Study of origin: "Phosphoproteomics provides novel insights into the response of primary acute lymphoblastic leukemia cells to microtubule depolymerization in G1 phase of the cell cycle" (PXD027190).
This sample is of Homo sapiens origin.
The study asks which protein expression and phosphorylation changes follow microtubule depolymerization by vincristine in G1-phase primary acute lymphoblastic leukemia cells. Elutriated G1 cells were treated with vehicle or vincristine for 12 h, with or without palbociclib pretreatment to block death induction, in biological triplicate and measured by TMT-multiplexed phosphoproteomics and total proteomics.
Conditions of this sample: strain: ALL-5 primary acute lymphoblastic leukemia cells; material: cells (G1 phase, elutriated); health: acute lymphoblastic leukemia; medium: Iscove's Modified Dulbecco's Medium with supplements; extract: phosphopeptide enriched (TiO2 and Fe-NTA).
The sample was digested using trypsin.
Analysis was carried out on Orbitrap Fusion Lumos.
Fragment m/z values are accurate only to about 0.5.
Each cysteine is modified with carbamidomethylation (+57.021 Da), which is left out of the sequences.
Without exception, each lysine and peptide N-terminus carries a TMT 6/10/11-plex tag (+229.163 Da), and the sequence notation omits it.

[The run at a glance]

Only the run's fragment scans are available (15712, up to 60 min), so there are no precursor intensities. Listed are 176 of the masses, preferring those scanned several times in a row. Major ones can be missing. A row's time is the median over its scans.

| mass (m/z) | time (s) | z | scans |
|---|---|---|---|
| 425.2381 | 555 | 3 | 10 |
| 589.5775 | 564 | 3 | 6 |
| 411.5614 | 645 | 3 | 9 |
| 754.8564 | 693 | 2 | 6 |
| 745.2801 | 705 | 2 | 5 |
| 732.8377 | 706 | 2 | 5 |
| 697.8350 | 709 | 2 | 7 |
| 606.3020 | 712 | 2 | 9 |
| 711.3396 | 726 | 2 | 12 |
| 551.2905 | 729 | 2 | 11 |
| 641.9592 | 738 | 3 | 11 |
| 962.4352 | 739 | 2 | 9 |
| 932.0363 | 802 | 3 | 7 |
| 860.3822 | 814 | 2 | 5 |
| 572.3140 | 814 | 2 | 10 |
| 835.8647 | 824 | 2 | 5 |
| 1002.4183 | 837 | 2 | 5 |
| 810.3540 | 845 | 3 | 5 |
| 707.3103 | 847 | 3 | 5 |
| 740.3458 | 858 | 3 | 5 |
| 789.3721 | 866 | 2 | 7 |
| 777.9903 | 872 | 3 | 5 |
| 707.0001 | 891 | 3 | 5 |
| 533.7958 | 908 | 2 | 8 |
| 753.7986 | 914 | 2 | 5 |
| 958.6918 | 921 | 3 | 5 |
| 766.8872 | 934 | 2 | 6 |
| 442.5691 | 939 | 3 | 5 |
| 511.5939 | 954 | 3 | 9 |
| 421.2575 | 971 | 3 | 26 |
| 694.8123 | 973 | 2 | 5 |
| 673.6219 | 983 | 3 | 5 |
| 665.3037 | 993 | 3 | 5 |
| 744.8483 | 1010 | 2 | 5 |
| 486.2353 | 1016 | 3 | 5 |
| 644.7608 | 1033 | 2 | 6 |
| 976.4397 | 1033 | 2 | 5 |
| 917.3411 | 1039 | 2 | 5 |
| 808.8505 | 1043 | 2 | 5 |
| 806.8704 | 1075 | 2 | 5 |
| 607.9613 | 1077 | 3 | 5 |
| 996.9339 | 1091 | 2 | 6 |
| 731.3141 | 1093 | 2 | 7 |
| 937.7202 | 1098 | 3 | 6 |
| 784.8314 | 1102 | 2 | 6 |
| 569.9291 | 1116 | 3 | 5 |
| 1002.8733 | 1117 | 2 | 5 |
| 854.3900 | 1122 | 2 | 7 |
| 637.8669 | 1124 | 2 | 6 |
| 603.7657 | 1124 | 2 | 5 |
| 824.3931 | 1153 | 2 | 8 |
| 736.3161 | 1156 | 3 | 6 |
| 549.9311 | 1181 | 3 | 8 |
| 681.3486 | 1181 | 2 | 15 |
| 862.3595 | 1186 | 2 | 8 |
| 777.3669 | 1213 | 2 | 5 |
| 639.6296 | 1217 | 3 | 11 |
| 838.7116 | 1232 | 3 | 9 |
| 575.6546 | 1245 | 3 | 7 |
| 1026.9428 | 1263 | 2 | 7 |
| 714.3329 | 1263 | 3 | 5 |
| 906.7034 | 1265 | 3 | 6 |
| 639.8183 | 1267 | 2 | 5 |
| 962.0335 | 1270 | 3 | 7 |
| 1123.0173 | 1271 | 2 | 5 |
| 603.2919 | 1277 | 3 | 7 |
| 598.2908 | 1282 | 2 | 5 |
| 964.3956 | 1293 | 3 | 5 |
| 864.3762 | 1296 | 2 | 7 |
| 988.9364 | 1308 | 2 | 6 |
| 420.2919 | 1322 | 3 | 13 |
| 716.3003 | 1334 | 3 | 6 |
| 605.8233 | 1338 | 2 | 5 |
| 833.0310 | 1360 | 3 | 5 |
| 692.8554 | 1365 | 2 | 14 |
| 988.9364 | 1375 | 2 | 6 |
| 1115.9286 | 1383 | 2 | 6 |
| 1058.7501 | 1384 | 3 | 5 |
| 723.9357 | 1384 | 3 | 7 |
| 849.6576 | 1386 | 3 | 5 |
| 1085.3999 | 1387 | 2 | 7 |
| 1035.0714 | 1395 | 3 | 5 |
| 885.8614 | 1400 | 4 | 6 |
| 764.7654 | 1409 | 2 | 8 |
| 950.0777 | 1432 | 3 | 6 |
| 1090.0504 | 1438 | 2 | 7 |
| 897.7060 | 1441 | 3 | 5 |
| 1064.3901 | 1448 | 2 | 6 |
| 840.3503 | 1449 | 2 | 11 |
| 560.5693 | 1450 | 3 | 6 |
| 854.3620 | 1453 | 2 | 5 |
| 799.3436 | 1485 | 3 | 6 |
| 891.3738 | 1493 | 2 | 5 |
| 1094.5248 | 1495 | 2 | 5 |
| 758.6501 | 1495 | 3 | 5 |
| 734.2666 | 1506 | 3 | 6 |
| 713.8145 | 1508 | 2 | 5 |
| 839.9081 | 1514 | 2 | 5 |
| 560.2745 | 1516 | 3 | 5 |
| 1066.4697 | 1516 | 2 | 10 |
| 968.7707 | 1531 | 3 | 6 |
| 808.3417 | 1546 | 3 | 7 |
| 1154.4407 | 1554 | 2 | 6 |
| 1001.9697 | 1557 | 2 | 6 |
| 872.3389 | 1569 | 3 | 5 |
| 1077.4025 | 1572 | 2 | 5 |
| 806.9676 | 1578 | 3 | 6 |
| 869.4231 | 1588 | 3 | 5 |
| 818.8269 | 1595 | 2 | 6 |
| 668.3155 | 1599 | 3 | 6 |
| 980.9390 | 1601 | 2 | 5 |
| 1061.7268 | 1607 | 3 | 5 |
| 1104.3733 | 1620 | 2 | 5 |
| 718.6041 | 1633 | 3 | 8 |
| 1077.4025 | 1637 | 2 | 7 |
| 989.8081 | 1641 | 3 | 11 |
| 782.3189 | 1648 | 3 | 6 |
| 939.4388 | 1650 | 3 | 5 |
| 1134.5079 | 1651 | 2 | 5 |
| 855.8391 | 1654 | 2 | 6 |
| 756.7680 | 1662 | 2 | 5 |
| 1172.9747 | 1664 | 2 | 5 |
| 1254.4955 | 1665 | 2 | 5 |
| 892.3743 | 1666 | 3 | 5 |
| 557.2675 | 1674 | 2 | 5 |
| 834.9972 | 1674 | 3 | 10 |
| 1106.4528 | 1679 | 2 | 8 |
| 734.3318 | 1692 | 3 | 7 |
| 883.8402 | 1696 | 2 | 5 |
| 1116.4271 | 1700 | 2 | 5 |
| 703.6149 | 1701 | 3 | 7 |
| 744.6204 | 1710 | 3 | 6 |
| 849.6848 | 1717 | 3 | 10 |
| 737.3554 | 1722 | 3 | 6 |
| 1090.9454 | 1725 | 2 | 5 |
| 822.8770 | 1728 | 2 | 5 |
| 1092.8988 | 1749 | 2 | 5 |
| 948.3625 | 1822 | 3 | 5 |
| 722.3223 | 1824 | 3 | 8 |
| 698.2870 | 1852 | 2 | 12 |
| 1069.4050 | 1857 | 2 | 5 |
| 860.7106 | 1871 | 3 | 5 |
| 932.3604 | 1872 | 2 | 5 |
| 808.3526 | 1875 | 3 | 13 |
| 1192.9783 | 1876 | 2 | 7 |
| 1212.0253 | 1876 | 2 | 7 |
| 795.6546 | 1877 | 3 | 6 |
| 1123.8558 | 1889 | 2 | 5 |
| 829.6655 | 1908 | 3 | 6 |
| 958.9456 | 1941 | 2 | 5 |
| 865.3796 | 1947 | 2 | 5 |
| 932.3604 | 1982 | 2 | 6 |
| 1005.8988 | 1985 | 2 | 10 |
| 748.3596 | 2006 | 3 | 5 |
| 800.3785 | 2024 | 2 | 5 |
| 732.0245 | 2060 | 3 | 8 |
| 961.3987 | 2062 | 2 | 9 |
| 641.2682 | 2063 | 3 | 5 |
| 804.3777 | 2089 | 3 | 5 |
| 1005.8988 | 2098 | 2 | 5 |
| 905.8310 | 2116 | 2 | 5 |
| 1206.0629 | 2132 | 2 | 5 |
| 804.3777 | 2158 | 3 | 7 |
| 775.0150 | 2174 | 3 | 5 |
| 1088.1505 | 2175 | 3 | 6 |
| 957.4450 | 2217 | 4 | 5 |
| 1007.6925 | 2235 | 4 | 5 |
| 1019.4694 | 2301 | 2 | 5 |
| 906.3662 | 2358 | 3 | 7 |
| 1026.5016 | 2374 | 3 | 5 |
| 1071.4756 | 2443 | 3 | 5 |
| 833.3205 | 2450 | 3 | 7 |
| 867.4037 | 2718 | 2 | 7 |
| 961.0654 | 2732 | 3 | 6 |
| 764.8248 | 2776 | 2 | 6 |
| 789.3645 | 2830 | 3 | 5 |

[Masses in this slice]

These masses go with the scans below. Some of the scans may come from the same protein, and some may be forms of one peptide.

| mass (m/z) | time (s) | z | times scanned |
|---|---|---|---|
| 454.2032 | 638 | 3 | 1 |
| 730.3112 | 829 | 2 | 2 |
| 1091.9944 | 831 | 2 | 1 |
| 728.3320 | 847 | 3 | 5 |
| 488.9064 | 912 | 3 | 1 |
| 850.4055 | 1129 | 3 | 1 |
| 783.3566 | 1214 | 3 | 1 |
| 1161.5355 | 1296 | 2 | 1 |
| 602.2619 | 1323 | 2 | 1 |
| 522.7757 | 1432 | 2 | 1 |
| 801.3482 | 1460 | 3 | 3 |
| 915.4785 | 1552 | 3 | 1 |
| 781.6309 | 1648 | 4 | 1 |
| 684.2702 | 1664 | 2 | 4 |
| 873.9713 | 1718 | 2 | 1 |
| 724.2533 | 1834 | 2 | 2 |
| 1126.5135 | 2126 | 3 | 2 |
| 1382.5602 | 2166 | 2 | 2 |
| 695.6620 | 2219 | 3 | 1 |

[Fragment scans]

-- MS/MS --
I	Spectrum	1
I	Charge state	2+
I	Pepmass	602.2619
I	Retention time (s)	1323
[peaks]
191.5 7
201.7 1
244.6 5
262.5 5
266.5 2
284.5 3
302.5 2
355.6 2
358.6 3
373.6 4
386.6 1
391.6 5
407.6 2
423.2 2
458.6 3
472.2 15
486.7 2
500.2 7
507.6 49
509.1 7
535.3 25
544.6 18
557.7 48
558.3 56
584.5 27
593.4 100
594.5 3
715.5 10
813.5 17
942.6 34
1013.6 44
Peak assignments: {"y2": 191.5, "y3": 262.5, "y4": 391.6, "b4": 813.5, "b5": 942.6, "b6": 1013.6, "y3-H2O": 244.6, "y4-H2O": 373.6, "b4-H3PO4": 715.5, "precursor-H2O²⁺": 593.4}
First choice: ECT(ph)IEATA - probable
Source protein: CCHC-type zinc finger nucleic acid binding protein (CNBP, P62633)

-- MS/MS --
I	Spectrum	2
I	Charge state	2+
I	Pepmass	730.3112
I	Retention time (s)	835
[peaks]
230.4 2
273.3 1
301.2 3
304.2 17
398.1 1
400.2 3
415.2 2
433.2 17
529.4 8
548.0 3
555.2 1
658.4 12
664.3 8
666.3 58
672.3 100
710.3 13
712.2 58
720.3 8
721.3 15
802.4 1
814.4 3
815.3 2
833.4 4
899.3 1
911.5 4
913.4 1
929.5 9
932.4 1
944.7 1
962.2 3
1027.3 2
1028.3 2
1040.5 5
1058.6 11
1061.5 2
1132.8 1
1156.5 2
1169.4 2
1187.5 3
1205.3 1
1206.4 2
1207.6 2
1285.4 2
Peak assignments: {"y2": 304.2, "y3": 433.2, "b1": 301.2, "b2": 400.2, "b3": 529.4, "b4": 658.4, "b7": 1027.3, "b8": 1156.5, "y3-H2O": 415.2, "y7-H3PO4": 833.4, "y8-H3PO4": 962.2, "y9-H3PO4": 1061.5, "b6-H3PO4": 814.4, "b7-H3PO4": 929.5, "b8-H3PO4": 1058.6, "b9-H3PO4": 1187.5, "a1": 273.3, "precursor-H2O²⁺": 721.3, "b6-H3PO4 13C": 815.3, "b7 13C": 1028.3}
First choice: AVEES(ph)SDEER - possible / AVEESS(ph)DEER - possible
The doubt is over which residue is modified.
Source protein: HIRA-interacting protein 3 (HIRIP3, Q9BW71)

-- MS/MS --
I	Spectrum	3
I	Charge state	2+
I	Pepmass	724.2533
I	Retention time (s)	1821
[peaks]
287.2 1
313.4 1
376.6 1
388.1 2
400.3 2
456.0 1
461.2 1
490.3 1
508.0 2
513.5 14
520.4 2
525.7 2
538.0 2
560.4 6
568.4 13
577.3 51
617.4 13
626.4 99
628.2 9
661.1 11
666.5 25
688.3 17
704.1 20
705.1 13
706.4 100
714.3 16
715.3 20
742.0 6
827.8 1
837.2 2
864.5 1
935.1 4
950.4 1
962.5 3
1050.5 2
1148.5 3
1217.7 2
Peak assignments: {"y7": 935.1, "b2": 400.3, "b3": 513.5, "b6": 962.5, "b8": 1148.5, "y4-H3PO4": 388.1, "y7-H3PO4": 837.2, "y8-H3PO4": 950.4, "b6-H3PO4": 864.5, "b8-H3PO4": 1050.5, "precursor-H2O²⁺": 715.3}
First choice: GIIS(ph)S(ph)DGES(ph)N - probable
Source protein: HIRA-interacting protein 3 (HIRIP3, Q9BW71)

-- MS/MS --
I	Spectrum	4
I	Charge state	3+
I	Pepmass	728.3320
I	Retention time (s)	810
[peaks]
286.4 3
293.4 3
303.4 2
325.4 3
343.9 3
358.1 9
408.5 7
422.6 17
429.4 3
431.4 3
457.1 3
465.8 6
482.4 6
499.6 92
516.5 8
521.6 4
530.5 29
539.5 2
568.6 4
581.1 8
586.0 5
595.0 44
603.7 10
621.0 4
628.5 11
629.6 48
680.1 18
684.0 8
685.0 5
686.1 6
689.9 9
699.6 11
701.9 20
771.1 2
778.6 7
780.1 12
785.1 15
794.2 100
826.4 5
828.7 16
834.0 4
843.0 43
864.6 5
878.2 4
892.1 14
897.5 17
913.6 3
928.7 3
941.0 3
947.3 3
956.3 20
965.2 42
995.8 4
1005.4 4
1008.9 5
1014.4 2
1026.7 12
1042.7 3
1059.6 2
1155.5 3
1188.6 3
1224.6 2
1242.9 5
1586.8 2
Peak assignments: {"y2": 303.4, "y4": 499.6, "y5": 628.5, "y6": 699.6, "y7": 828.7, "y8": 995.8, "y14²⁺": 878.2, "b2": 429.4, "b3²⁺": 293.4, "b4²⁺": 358.1, "b5²⁺": 422.6, "b6²⁺": 465.8, "b7": 1059.6, "b7²⁺": 530.5, "b8": 1188.6, "b8²⁺": 595.0, "b11²⁺": 778.6, "b12²⁺": 843.0, "b14²⁺": 941.0, "y2-NH3": 286.4, "y4-NH3": 482.4, "y8-H3PO4": 897.5, "y9-H3PO4": 1026.7, "y15-H3PO4²⁺": 864.6, "y15-H2O³⁺": 603.7, "b3-NH3": 568.6, "b7-NH3": 1042.7, "b9-H3PO4²⁺": 629.6, "b12-H3PO4": 1586.8, "b12-H3PO4²⁺": 794.2, "b12-H2O²⁺": 834.0, "b15-H3PO4²⁺": 956.3}
First choice: QAREESEES(ph)EAEPVQR - confident
Source protein: HIRA-interacting protein 3 (HIRIP3, Q9BW71)

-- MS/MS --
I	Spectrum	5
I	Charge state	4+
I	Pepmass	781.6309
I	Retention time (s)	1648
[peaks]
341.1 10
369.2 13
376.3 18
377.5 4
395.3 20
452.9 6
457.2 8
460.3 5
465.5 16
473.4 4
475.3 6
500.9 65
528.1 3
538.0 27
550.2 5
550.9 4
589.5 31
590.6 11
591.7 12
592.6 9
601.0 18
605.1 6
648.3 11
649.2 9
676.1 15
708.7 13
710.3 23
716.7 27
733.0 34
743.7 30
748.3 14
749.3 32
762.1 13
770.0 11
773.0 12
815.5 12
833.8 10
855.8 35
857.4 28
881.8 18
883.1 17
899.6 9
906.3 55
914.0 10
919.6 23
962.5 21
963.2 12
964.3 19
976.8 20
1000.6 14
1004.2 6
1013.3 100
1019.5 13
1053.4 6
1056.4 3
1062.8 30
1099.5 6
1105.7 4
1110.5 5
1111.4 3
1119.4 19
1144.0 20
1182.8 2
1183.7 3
Peak assignments: {"y13²⁺": 855.8, "y14²⁺": 906.3, "y15²⁺": 962.5, "y16²⁺": 1013.3, "y17²⁺": 1062.8, "b3": 589.5, "b5": 815.5, "b7": 1000.6, "b7²⁺": 500.9, "b18²⁺": 1119.4, "y6-H3PO4²⁺": 395.3, "y7-H3PO4²⁺": 452.9, "y8-H3PO4": 1019.5, "b9-NH3": 1183.7, "b3 13C": 590.6}
First choice: MVEPENAVTITPLRPEDDYS(ph)PRER - likely / MVEPENAVTITPLRPEDDY(ph)SPRER - unlikely
The doubt is over which residue is modified.
Source protein: Protein scribble homolog (SCRIB, Q14160)

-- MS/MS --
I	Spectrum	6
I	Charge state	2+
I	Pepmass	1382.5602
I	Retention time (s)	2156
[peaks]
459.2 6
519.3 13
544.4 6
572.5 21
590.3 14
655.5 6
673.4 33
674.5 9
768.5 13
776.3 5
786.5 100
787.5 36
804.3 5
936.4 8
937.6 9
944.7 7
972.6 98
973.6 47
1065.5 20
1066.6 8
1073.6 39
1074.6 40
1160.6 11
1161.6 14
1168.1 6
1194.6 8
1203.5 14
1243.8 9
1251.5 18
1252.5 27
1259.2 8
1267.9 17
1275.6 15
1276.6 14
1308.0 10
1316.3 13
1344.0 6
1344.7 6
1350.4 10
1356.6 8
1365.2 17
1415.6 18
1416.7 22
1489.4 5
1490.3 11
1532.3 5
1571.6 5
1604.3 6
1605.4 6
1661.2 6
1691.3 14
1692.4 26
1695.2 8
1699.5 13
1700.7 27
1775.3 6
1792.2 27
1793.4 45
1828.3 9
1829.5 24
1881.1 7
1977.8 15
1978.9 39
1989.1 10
Peak assignments: {"y5": 519.3, "y6": 590.3, "y8": 776.3, "y9": 936.4, "y10": 1065.5, "y11": 1194.6, "y12": 1251.5, "y14": 1489.4, "y18": 1978.9, "b2": 459.2, "b4": 673.4, "b5": 786.5, "b6": 972.6, "b7": 1073.6, "b8": 1160.6, "b9": 1275.6, "b4-H2O": 655.5, "b5-H2O": 768.5, "b10-H3PO4": 1344.7, "b11-H3PO4": 1415.6, "b18-H3PO4²⁺": 1074.6, "a3": 544.4, "a6": 944.7, "b4 13C": 674.5, "b5 13C": 787.5, "b6 13C": 973.6, "y10 13C": 1066.6, "b9 13C": 1276.6}
First choice: DNLTLWTSDS(ph)AGEECDAAEGAEN - confident
Source protein: 14-3-3 protein theta (YWHAQ, P27348)

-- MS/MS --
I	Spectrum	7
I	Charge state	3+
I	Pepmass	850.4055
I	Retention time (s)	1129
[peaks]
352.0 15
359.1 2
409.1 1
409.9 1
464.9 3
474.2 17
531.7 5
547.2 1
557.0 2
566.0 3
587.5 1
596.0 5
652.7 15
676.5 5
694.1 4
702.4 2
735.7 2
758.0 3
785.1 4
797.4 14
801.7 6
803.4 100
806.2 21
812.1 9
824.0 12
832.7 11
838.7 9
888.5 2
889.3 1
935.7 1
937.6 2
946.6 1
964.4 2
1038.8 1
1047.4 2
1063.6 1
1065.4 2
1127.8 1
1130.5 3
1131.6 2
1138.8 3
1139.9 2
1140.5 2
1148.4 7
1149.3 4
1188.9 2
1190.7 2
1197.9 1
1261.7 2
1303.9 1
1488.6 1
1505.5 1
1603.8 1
Peak assignments: {"y4²⁺": 352.0, "y6²⁺": 474.2, "y8²⁺": 596.0, "y9²⁺": 652.7, "y14²⁺": 937.6, "b1": 359.1, "b4": 676.5, "b8": 1065.4, "b11": 1488.6, "y10-H3PO4²⁺": 694.1, "y12-H3PO4²⁺": 801.7, "b9-H3PO4": 1148.4, "b17-H3PO4²⁺": 1138.8, "b9-H3PO4 13C": 1149.3}
First choice: ESTESSNTT(ph)IEDEDVKAR - likely / ESTESSNT(ph)TIEDEDVKAR - unlikely / ESTESS(ph)NTTIEDEDVKAR - unlikely / ESTES(ph)SNTTIEDEDVKAR - unlikely
The doubt is over which residue is modified.
Source protein: Calcium/calmodulin-dependent protein kinase type II subunit delta (CAMK2D, Q13557)

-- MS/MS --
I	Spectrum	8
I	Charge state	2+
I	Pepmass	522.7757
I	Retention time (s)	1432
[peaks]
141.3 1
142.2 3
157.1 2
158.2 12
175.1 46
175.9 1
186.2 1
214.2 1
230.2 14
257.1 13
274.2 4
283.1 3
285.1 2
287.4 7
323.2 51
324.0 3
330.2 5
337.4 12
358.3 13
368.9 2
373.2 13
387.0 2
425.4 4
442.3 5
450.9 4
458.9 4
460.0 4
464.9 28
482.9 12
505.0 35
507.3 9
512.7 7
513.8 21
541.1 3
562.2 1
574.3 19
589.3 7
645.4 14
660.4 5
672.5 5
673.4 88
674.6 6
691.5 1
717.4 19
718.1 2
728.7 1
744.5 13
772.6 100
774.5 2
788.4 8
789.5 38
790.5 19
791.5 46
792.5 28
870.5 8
Peak assignments: {"y1": 175.1, "y2": 274.2, "y3": 373.2, "b2": 358.3, "b6": 870.5, "y1-H2O": 157.1, "y2-NH3": 257.1, "y4-H3PO4": 442.3, "y5-H3PO4": 589.3, "y6-H3PO4": 660.4, "b4-H3PO4": 574.3, "b5-H3PO4": 673.4, "b6-H3PO4": 772.6, "a2": 330.2, "precursor-H2O²⁺": 513.8}
First choice: GAFS(ph)VVR - confident
Source protein: Calcium/calmodulin-dependent protein kinase type II subunit delta (CAMK2D, Q13557) (or a close relative)

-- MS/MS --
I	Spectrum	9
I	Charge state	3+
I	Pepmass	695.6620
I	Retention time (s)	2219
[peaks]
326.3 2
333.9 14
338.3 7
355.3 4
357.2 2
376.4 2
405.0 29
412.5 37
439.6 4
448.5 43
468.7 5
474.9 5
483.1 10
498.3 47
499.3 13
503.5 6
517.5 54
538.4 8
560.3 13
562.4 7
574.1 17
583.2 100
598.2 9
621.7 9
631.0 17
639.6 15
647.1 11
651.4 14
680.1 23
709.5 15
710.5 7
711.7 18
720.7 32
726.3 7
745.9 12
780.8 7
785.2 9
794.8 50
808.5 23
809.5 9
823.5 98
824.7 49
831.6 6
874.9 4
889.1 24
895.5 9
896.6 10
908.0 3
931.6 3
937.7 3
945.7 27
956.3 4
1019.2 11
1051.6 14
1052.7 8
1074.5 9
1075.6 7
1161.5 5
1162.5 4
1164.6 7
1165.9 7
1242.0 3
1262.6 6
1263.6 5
Peak assignments: {"y2": 338.3, "y3": 498.3, "y5": 726.3, "y6": 823.5, "y6²⁺": 412.5, "y7²⁺": 468.7, "y10²⁺": 639.6, "b3": 562.4, "b4": 709.5, "b5": 808.5, "b5²⁺": 405.0, "b6": 895.5, "b6²⁺": 448.5, "b9": 1262.6, "b12²⁺": 794.8, "y8-H2O²⁺": 503.5, "b7-H3PO4²⁺": 483.1, "b8-H3PO4": 1051.6, "b9-H3PO4": 1164.6, "b9-H3PO4²⁺": 583.2, "b12-H3PO4²⁺": 745.9, "y3 13C": 499.3, "b4 13C": 710.5, "b5 13C": 809.5, "b8-H3PO4 13C": 1052.7, "b9 13C": 1263.6}
First choice: GFQFVSS(ph)SLPDICYR - possible / GFQFVSSS(ph)LPDICYR - possible / GFQFVS(ph)SSLPDICYR - unlikely
The doubt is over which residue is modified.
Source protein: CCHC-type zinc finger nucleic acid binding protein (CNBP, P62633)

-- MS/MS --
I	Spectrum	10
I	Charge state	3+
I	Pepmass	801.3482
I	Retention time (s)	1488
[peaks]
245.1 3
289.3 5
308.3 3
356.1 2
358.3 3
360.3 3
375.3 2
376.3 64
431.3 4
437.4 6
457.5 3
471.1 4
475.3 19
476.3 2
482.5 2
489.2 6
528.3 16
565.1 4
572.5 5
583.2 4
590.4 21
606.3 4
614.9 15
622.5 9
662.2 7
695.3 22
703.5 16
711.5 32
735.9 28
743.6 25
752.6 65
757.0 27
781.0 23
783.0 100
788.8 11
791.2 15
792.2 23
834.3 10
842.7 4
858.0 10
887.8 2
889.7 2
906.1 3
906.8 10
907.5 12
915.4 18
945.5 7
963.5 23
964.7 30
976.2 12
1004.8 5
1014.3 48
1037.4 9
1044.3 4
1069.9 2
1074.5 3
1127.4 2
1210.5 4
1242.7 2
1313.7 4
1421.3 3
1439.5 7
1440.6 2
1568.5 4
Peak assignments: {"y1": 376.3, "y2": 475.3, "y3": 590.4, "y4²⁺": 360.3, "y5": 834.3, "y6": 963.5, "b7": 1044.3, "b10": 1439.5, "b11": 1568.5, "b13²⁺": 906.8, "b15²⁺": 1014.3, "y1-H2O": 358.3, "y6-H2O": 945.5, "b8-H3PO4": 1127.4, "b9-H3PO4²⁺": 614.9, "b10-H2O²⁺": 711.5, "b11-H3PO4²⁺": 735.9, "b13-H3PO4²⁺": 858.0, "b14-H3PO4²⁺": 915.4, "b15-H2O²⁺": 1004.8, "b14²⁺ or b15-H3PO4²⁺": 964.7, "y2 13C": 476.3, "b10 13C": 1440.6}
First choice: ES(ph)TESSNT(ph)TIEDEDVK - unlikely / ESTES(ph)SNT(ph)TIEDEDVK - unlikely / ES(ph)TES(ph)SNTTIEDEDVK - unlikely / ES(ph)TESS(ph)NTTIEDEDVK - unlikely
The doubt is over which residue is modified.
Source protein: Calcium/calmodulin-dependent protein kinase type II subunit delta (CAMK2D, Q13557), if the peptide is right

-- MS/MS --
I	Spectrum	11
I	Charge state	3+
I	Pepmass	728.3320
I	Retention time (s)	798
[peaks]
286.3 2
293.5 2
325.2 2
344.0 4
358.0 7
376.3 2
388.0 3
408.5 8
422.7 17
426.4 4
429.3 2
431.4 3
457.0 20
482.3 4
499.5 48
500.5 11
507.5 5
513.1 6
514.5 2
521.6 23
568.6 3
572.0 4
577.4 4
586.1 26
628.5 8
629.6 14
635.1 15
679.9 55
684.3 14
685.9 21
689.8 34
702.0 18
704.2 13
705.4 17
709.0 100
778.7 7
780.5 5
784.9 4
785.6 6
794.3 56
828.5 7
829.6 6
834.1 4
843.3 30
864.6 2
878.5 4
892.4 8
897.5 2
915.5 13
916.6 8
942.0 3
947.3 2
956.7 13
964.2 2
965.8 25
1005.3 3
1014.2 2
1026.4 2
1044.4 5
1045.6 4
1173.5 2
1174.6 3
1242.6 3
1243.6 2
Same precursor as scan 4 and at about the same time. A modification may sit on another residue here, which would move the fragments between the two sites. The peaks in common include scan 4's b2, b5²⁺, b11²⁺, y4, y5 and y7.
Peak assignments: {"y4": 499.5, "y5": 628.5, "y7": 828.5, "y8": 915.5, "y9": 1044.4, "y10": 1173.5, "b2": 429.3, "b5²⁺": 422.7, "b8²⁺": 635.1, "b11²⁺": 778.7, "y2-NH3": 286.3, "y4-NH3": 482.3, "y11-H3PO4": 1242.6, "y15-H3PO4²⁺": 864.6, "b6-H3PO4²⁺": 457.0, "b7-H3PO4²⁺": 521.6, "b8-H3PO4²⁺": 586.1, "b9-H3PO4²⁺": 629.6, "b12-H3PO4²⁺": 794.3, "b14-H3PO4²⁺": 892.4, "b12²⁺ or b5": 843.3, "y4 13C": 500.5, "y8 13C": 916.6, "y9 13C": 1045.6, "y11-H3PO4 13C": 1243.6}
First choice: QAREES(ph)EESEAEPVQR - confident
Source protein: HIRA-interacting protein 3 (HIRIP3, Q9BW71)

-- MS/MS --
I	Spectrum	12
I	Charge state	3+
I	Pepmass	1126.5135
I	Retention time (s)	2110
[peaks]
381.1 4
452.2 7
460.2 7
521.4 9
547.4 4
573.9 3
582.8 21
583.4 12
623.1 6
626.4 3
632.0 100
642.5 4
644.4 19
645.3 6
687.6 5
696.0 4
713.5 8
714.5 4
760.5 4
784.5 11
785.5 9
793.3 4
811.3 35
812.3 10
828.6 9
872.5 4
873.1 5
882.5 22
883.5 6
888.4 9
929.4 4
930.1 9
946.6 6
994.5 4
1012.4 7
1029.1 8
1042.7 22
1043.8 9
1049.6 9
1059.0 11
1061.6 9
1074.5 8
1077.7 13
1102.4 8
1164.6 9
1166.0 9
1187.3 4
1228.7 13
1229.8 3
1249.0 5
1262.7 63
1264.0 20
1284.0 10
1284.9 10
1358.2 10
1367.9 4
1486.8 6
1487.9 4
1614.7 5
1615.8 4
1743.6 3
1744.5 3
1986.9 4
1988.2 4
Peak assignments: {"y4": 460.2, "y5": 547.4, "y6": 644.4, "y7": 811.3, "y8": 882.5, "y11": 1262.7, "y11²⁺": 632.0, "y12²⁺": 696.0, "y13²⁺": 760.5, "y16²⁺": 946.6, "b4": 642.5, "b6": 828.6, "b8": 1042.7, "b10": 1228.7, "b12": 1486.8, "b13": 1614.7, "b14²⁺": 872.5, "b15²⁺": 930.1, "b16": 1988.2, "b16²⁺": 994.5, "b21²⁺": 1284.0, "y6-H2O": 626.4, "y7-H3PO4": 713.5, "y8-H3PO4": 784.5, "y11-H3PO4": 1164.6, "y11-H3PO4²⁺": 582.8, "b17-H2O²⁺": 1049.6, "y6 13C": 645.3, "y7-H3PO4 13C": 714.5, "y7 13C": 812.3, "y8 13C": 883.5, "b8 13C": 1043.8, "b10 13C": 1229.8, "b12 13C": 1487.9, "b13 13C": 1615.8}
First choice: LALDGETLGEEEQEDEQPPWAS(ph)PSPTSR - probable
Source protein: Protein scribble homolog (SCRIB, Q14160)

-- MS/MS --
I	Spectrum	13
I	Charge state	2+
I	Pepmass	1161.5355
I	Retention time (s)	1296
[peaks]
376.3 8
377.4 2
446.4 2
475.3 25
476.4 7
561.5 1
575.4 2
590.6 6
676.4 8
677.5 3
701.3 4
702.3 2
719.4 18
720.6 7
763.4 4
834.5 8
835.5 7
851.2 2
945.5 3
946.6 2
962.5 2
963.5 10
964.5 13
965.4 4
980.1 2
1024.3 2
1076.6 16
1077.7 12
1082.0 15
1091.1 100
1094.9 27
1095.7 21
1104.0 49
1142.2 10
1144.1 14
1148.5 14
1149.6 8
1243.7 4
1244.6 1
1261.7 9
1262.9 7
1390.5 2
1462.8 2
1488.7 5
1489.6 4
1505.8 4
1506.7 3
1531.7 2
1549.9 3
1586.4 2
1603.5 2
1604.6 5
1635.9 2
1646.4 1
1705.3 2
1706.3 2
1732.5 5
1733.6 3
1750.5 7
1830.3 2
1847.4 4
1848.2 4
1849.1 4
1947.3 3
Peak assignments: {"y1": 376.3, "y2": 475.3, "y3": 590.6, "y4": 719.4, "y5": 834.5, "y6": 963.5, "y7": 1076.6, "b2": 446.4, "b4": 676.4, "b5": 763.4, "b7": 964.5, "b11": 1488.7, "y6-H2O": 945.5, "b9-H3PO4": 1148.5, "b10-H3PO4": 1261.7, "b12-H3PO4": 1505.8, "y1 13C": 377.4, "y2 13C": 476.4, "b4 13C": 677.5, "y4 13C": 720.6, "b7 13C": 965.4, "y7 13C": 1077.7, "b9-H3PO4 13C": 1149.6, "b11 13C": 1489.6, "b12-H3PO4 13C": 1506.7}
First choice: ESTESSNTT(ph)IEDEDVK - possible / ESTESSNT(ph)TIEDEDVK - unlikely / ESTESS(ph)NTTIEDEDVK - unlikely
The doubt is over which residue is modified.
Source protein: Calcium/calmodulin-dependent protein kinase type II subunit delta (CAMK2D, Q13557)

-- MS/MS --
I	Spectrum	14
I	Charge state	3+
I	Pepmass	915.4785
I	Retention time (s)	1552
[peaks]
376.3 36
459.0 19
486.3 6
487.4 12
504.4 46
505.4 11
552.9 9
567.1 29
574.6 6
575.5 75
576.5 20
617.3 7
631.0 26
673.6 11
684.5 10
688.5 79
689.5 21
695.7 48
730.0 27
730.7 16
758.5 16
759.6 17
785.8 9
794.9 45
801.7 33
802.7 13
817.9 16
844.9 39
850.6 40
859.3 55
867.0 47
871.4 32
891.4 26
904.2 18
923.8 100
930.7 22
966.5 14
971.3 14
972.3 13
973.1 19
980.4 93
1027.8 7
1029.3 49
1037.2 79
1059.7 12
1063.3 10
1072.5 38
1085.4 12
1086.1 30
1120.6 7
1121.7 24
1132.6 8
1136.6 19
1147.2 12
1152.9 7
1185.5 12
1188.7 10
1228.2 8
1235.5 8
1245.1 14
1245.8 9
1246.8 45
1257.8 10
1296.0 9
Peak assignments: {"y1": 376.3, "y2": 504.4, "y3": 575.5, "y4": 688.5, "y5": 801.7, "y7": 1059.7, "y8": 1188.7, "y12²⁺": 871.4, "b4²⁺": 459.0, "b6": 1132.6, "b6²⁺": 567.1, "b7²⁺": 631.0, "b8²⁺": 695.7, "b13²⁺": 1029.3, "b16²⁺": 1185.5, "y2-H2O": 486.3, "y2-NH3": 487.4, "b9-H3PO4²⁺": 730.0, "b11-H3PO4²⁺": 859.3, "b12-H3PO4²⁺": 923.8, "b13-H3PO4²⁺": 980.4, "a3": 759.6, "y6 or y14-H3PO4²⁺": 930.7, "y2 13C": 505.4, "y3 13C": 576.5, "y4 13C": 689.5, "y5 13C": 802.7}
First choice: SLKESEQES(ph)EEEILAQK - confident
Source protein: HIRA-interacting protein 3 (HIRIP3, Q9BW71)

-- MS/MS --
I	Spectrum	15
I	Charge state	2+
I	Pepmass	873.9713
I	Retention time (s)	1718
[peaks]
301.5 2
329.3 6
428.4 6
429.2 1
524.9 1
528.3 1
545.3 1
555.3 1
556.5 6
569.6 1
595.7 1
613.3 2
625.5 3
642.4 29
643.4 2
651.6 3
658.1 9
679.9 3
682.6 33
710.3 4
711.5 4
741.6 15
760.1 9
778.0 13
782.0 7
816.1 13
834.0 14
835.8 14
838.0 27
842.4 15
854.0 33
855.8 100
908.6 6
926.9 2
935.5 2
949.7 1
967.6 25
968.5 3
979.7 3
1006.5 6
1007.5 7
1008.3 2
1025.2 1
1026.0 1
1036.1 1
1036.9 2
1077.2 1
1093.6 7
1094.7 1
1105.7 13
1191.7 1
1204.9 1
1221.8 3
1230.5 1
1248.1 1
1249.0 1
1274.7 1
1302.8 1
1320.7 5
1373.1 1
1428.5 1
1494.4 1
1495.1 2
Peak assignments: {"y6": 642.4, "y7": 741.6, "y9": 967.6, "b1": 329.3, "b2": 428.4, "b3": 556.5, "b7": 1006.5, "b8": 1105.7, "y6-NH3": 625.5, "y11-H3PO4": 1093.6, "y12-H3PO4": 1221.8, "y12-H2O²⁺": 651.6, "y13-H3PO4": 1320.7, "b5-H3PO4": 682.6, "b7-H3PO4": 908.6, "b2 13C": 429.2, "y6 13C": 643.4, "y9 13C": 968.5, "y11-H3PO4 13C": 1094.7}
First choice: VVQGS(ph)PEVPGITVR - confident
Source protein: Integrator complex subunit 1 (INTS1, Q8N201)

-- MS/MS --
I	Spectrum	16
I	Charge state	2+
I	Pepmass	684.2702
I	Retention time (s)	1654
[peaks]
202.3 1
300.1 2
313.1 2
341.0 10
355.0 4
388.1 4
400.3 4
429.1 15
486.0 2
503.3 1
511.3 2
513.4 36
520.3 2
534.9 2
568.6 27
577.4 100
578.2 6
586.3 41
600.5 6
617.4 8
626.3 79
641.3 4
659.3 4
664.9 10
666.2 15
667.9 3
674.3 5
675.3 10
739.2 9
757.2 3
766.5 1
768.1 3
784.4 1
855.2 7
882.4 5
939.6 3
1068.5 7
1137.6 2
Relative to scan 3, the neutral mass is about 79.97 Da lighter. Recurring here: scan 3's b2 and b3. Shifted by that mass: that scan's b6 to 882.4, b8 to 1068.5, y7 to 855.2.
Peak assignments: {"y2": 300.1, "y3": 429.1, "y6": 768.1, "y7": 855.2, "b2": 400.3, "b3": 513.4, "b4": 600.5, "b6": 882.4, "b7": 939.6, "b8": 1068.5, "y4-H3PO4": 388.1, "y5-H3PO4": 503.3, "y7-H3PO4": 757.2, "b6-H3PO4": 784.4, "b9-H3PO4": 1137.6, "precursor-H2O²⁺": 675.3}
First choice: GIISS(ph)DGES(ph)N - probable
Source protein: HIRA-interacting protein 3 (HIRIP3, Q9BW71)

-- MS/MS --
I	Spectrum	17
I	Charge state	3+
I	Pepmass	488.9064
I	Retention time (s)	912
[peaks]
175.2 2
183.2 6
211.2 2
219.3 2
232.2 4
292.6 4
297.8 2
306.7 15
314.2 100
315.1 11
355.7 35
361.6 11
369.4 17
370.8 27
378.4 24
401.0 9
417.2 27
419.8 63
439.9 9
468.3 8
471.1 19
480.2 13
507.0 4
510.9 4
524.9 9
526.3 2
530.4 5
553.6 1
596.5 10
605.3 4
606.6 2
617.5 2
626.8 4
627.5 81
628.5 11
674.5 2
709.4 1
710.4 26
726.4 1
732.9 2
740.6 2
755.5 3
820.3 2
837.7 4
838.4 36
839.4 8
Peak assignments: {"y1": 175.2, "y2": 232.2, "y4": 417.2, "y5": 530.4, "y6": 627.5, "y6²⁺": 314.2, "y7": 755.5, "y7²⁺": 378.4, "b4": 710.4, "b4²⁺": 355.7, "b5": 838.4, "b5²⁺": 419.8, "b6²⁺": 468.3, "b7²⁺": 524.9, "b4-H3PO4²⁺": 306.7, "b5-H3PO4²⁺": 370.8, "y6 13C": 628.5, "b5 13C": 839.4}
First choice: SS(ph)PEQPIGQGR - likely / S(ph)SPEQPIGQGR - unlikely
The doubt is over which residue is modified.
Source protein: Integrator complex subunit 1 (INTS1, Q8N201)

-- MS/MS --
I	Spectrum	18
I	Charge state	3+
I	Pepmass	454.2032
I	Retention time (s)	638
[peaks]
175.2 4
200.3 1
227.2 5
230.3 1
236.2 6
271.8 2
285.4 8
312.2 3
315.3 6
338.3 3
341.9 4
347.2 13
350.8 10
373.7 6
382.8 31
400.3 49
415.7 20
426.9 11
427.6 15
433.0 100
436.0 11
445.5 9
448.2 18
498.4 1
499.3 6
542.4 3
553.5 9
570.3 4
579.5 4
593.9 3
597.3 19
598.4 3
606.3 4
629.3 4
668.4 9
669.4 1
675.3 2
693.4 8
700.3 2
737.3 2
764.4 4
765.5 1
Peak assignments: {"y1": 175.2, "y2": 312.2, "y4": 606.3, "y5": 693.4, "y5²⁺": 347.2, "y6": 764.4, "y6²⁺": 382.8, "b3": 597.3, "b4": 668.4, "b8²⁺": 593.9, "y5-H2O²⁺": 338.3, "y6-H2O²⁺": 373.7, "b2-H3PO4": 400.3, "b3-H3PO4": 499.3, "precursor-H2O³⁺": 448.2, "b3 13C": 598.4, "b4 13C": 669.4, "y6 13C": 765.5}
First choice: S(ph)TVASM(ox)M(ox)HR - probable / ST(ph)VASM(ox)M(ox)HR - unlikely
The doubt is over which residue is modified.
Source protein: Calcium/calmodulin-dependent protein kinase type II subunit delta (CAMK2D, Q13557) (or a close relative)

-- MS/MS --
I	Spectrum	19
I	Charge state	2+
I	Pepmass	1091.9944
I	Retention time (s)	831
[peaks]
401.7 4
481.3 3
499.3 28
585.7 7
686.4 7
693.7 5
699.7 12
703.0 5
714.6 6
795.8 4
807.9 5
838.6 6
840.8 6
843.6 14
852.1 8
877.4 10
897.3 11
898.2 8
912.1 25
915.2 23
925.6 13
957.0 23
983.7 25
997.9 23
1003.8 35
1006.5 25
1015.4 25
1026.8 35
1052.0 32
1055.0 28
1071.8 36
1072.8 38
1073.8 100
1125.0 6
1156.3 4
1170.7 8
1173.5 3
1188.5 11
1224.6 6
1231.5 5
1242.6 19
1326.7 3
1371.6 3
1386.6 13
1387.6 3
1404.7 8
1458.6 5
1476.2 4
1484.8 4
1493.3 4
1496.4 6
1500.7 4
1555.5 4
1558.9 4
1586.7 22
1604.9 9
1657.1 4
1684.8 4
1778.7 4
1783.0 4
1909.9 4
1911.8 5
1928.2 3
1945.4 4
Peak assignments: {"y4": 499.3, "y6": 699.7, "y10": 1173.5, "b4": 714.6, "b5": 843.6, "b10": 1484.8, "b12": 1684.8, "y4-H2O": 481.3, "y11-H3PO4": 1242.6, "y12-H3PO4": 1371.6, "y13-H3PO4": 1500.7, "b8-H3PO4": 1170.7, "b10-H3PO4": 1386.6, "b12-H3PO4": 1586.7, "b14-H3PO4": 1783.0, "b10-H3PO4 13C": 1387.6}
First choice: QAREES(ph)EESEAEPVQR - likely / QAREESEES(ph)EAEPVQR - unlikely
The doubt is over which residue is modified.
Source protein: HIRA-interacting protein 3 (HIRIP3, Q9BW71)

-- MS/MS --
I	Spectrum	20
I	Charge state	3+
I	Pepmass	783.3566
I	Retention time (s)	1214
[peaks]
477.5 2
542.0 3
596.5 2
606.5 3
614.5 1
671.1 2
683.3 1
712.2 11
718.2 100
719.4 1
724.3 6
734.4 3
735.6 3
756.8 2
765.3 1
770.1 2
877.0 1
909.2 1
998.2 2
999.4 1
Peak assignments: {"y4²⁺": 477.5, "y5²⁺": 542.0, "y6²⁺": 606.5, "y7²⁺": 671.1, "y8²⁺": 735.6, "b4": 712.2}
First choice: GEES(ph)S(ph)EEEEKGYK - probable
Source protein: HIRA-interacting protein 3 (HIRIP3, Q9BW71)

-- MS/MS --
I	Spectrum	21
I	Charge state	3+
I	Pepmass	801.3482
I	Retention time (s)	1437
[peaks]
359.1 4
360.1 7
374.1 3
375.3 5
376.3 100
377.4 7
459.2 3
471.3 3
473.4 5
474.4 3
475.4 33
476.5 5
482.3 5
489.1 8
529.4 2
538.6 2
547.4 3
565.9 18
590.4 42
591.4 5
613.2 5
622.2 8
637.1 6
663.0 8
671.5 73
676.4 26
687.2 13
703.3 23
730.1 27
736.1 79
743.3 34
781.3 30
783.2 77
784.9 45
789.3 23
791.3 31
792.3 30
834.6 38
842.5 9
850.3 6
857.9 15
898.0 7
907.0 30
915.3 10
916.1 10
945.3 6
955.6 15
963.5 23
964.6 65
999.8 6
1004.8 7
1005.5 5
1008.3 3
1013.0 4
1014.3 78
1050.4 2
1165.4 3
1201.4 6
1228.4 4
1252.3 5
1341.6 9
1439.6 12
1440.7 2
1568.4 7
Peak assignments: {"y1": 376.3, "y2": 475.4, "y3": 590.4, "y5": 834.6, "y6": 963.5, "y6²⁺": 482.3, "b3": 547.4, "b4": 676.4, "b8²⁺": 613.2, "b10": 1439.6, "b11²⁺": 784.9, "b12²⁺": 842.5, "b13²⁺": 907.0, "b14²⁺": 964.6, "b15²⁺": 1014.3, "b3-H2O": 529.4, "b10-H3PO4": 1341.6, "b10-H3PO4²⁺": 671.5, "b11-H3PO4²⁺": 736.1, "b13-H3PO4²⁺": 857.9, "b13-H2O²⁺": 898.0, "b14-H3PO4²⁺": 915.3, "b14-H2O²⁺": 955.6, "y1 13C": 377.4, "y2 13C": 476.5, "y3 13C": 591.4, "b10 13C": 1440.7}
First choice: ESTES(ph)S(ph)NTTIEDEDVK - possible / ESTES(ph)SNT(ph)TIEDEDVK - unlikely / ESTESS(ph)NT(ph)TIEDEDVK - unlikely
The doubt is over which residue is modified.
Source protein: Calcium/calmodulin-dependent protein kinase type II subunit delta (CAMK2D, Q13557)

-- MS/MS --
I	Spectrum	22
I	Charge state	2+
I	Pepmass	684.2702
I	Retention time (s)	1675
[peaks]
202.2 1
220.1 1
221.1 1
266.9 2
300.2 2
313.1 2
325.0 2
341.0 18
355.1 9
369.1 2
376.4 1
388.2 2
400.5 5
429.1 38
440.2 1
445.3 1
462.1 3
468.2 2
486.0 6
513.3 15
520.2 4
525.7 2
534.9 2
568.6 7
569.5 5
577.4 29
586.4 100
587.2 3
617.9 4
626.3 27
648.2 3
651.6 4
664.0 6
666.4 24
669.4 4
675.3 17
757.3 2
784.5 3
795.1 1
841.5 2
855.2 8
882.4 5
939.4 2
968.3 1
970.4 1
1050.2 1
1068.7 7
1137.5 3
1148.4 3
The same precursor as scan 16 and at about the same time. A modification may sit on another residue here, which would move the fragments between the two sites. Shared peaks include that scan's b3, b6, b8, y3 and y7.
Peak assignments: {"y3": 429.1, "y7": 855.2, "b3": 513.3, "b6": 882.4, "b8": 1068.7, "y2-H3PO4": 202.2, "y4-H3PO4": 388.2, "y4-H2O": 468.2, "y7-H3PO4": 757.3, "b5-H3PO4": 669.4, "b6-H3PO4": 784.5, "b7-H3PO4": 841.5, "b8-H3PO4": 970.4, "b9-H3PO4": 1137.5, "precursor-H2O²⁺": 675.3}
First choice: GIIS(ph)SDGES(ph)N - likely / GIISS(ph)DGES(ph)N - unlikely
The doubt is over which residue is modified.
Source protein: HIRA-interacting protein 3 (HIRIP3, Q9BW71)

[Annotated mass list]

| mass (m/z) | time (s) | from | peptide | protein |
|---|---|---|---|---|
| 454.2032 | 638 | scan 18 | S(ph)TVASM(ox)M(ox)HR (site uncertain) | CAMK2D (or a close relative) |
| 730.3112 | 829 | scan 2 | AVEES(ph)SDEER (site uncertain) | HIRIP3 |
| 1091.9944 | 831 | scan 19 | QAREES(ph)EESEAEPVQR (site uncertain) | HIRIP3 |
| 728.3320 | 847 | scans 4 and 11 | QAREESEES(ph)EAEPVQR | HIRIP3 |
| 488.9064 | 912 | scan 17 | SS(ph)PEQPIGQGR (site uncertain) | INTS1 |
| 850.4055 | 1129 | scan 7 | ESTESSNTT(ph)IEDEDVKAR (site uncertain) | CAMK2D |
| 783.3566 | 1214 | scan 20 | GEES(ph)S(ph)EEEEKGYK | HIRIP3 |
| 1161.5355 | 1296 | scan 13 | ESTESSNTT(ph)IEDEDVK (site uncertain) | CAMK2D |
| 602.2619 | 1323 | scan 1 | ECT(ph)IEATA | CNBP |
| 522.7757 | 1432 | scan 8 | GAFS(ph)VVR | CAMK2D (or a close relative) |
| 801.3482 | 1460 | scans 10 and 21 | ESTES(ph)S(ph)NTTIEDEDVK (site uncertain) | CAMK2D |
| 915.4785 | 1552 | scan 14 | SLKESEQES(ph)EEEILAQK | HIRIP3 |
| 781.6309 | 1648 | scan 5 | MVEPENAVTITPLRPEDDYS(ph)PRER (site uncertain) | SCRIB |
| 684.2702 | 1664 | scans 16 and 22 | GIISS(ph)DGES(ph)N | HIRIP3 |
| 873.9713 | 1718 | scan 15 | VVQGS(ph)PEVPGITVR | INTS1 |
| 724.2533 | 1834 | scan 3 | GIIS(ph)S(ph)DGES(ph)N | HIRIP3 |
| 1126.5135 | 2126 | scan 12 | LALDGETLGEEEQEDEQPPWAS(ph)PSPTSR | SCRIB |
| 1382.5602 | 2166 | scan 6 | DNLTLWTSDS(ph)AGEECDAAEGAEN | YWHAQ |
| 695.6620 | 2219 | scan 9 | GFQFVSS(ph)SLPDICYR (site uncertain) | CNBP |

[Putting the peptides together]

- Scans 1 and 9: 2 peptides of CCHC-type zinc finger nucleic acid binding protein (CNBP, P62633). These scans cover residues 42-56 and 170-177 of its 177 residues.
- Scans 2, 3, 4, 11, 14, 16, 19, 20 and 22: 5 peptides of HIRA-interacting protein 3 (HIRIP3, Q9BW71). These scans cover residues 138-147, 156-168, 191-206, 219-235 and 547-556 of its 556 residues.
- Scans 5 and 12: 2 peptides of Protein scribble homolog (SCRIB, Q14160). These scans cover residues 816-839 and 1416-1443 of its 1655 residues.
- Scans 7, 8, 13, 18 and 21: 4 peptides of Calcium/calmodulin-dependent protein kinase type II subunit delta (CAMK2D, Q13557). These scans cover residues 23-29, 276-284 and 329-346 of its 499 residues. 2 of the peptides could also come from a close relative. Scan 10 may belong here too.
- Scans 15 and 17: 2 peptides of Integrator complex subunit 1 (INTS1, Q8N201). These scans cover residues 1326-1336 and 1391-1404 of its 2190 residues.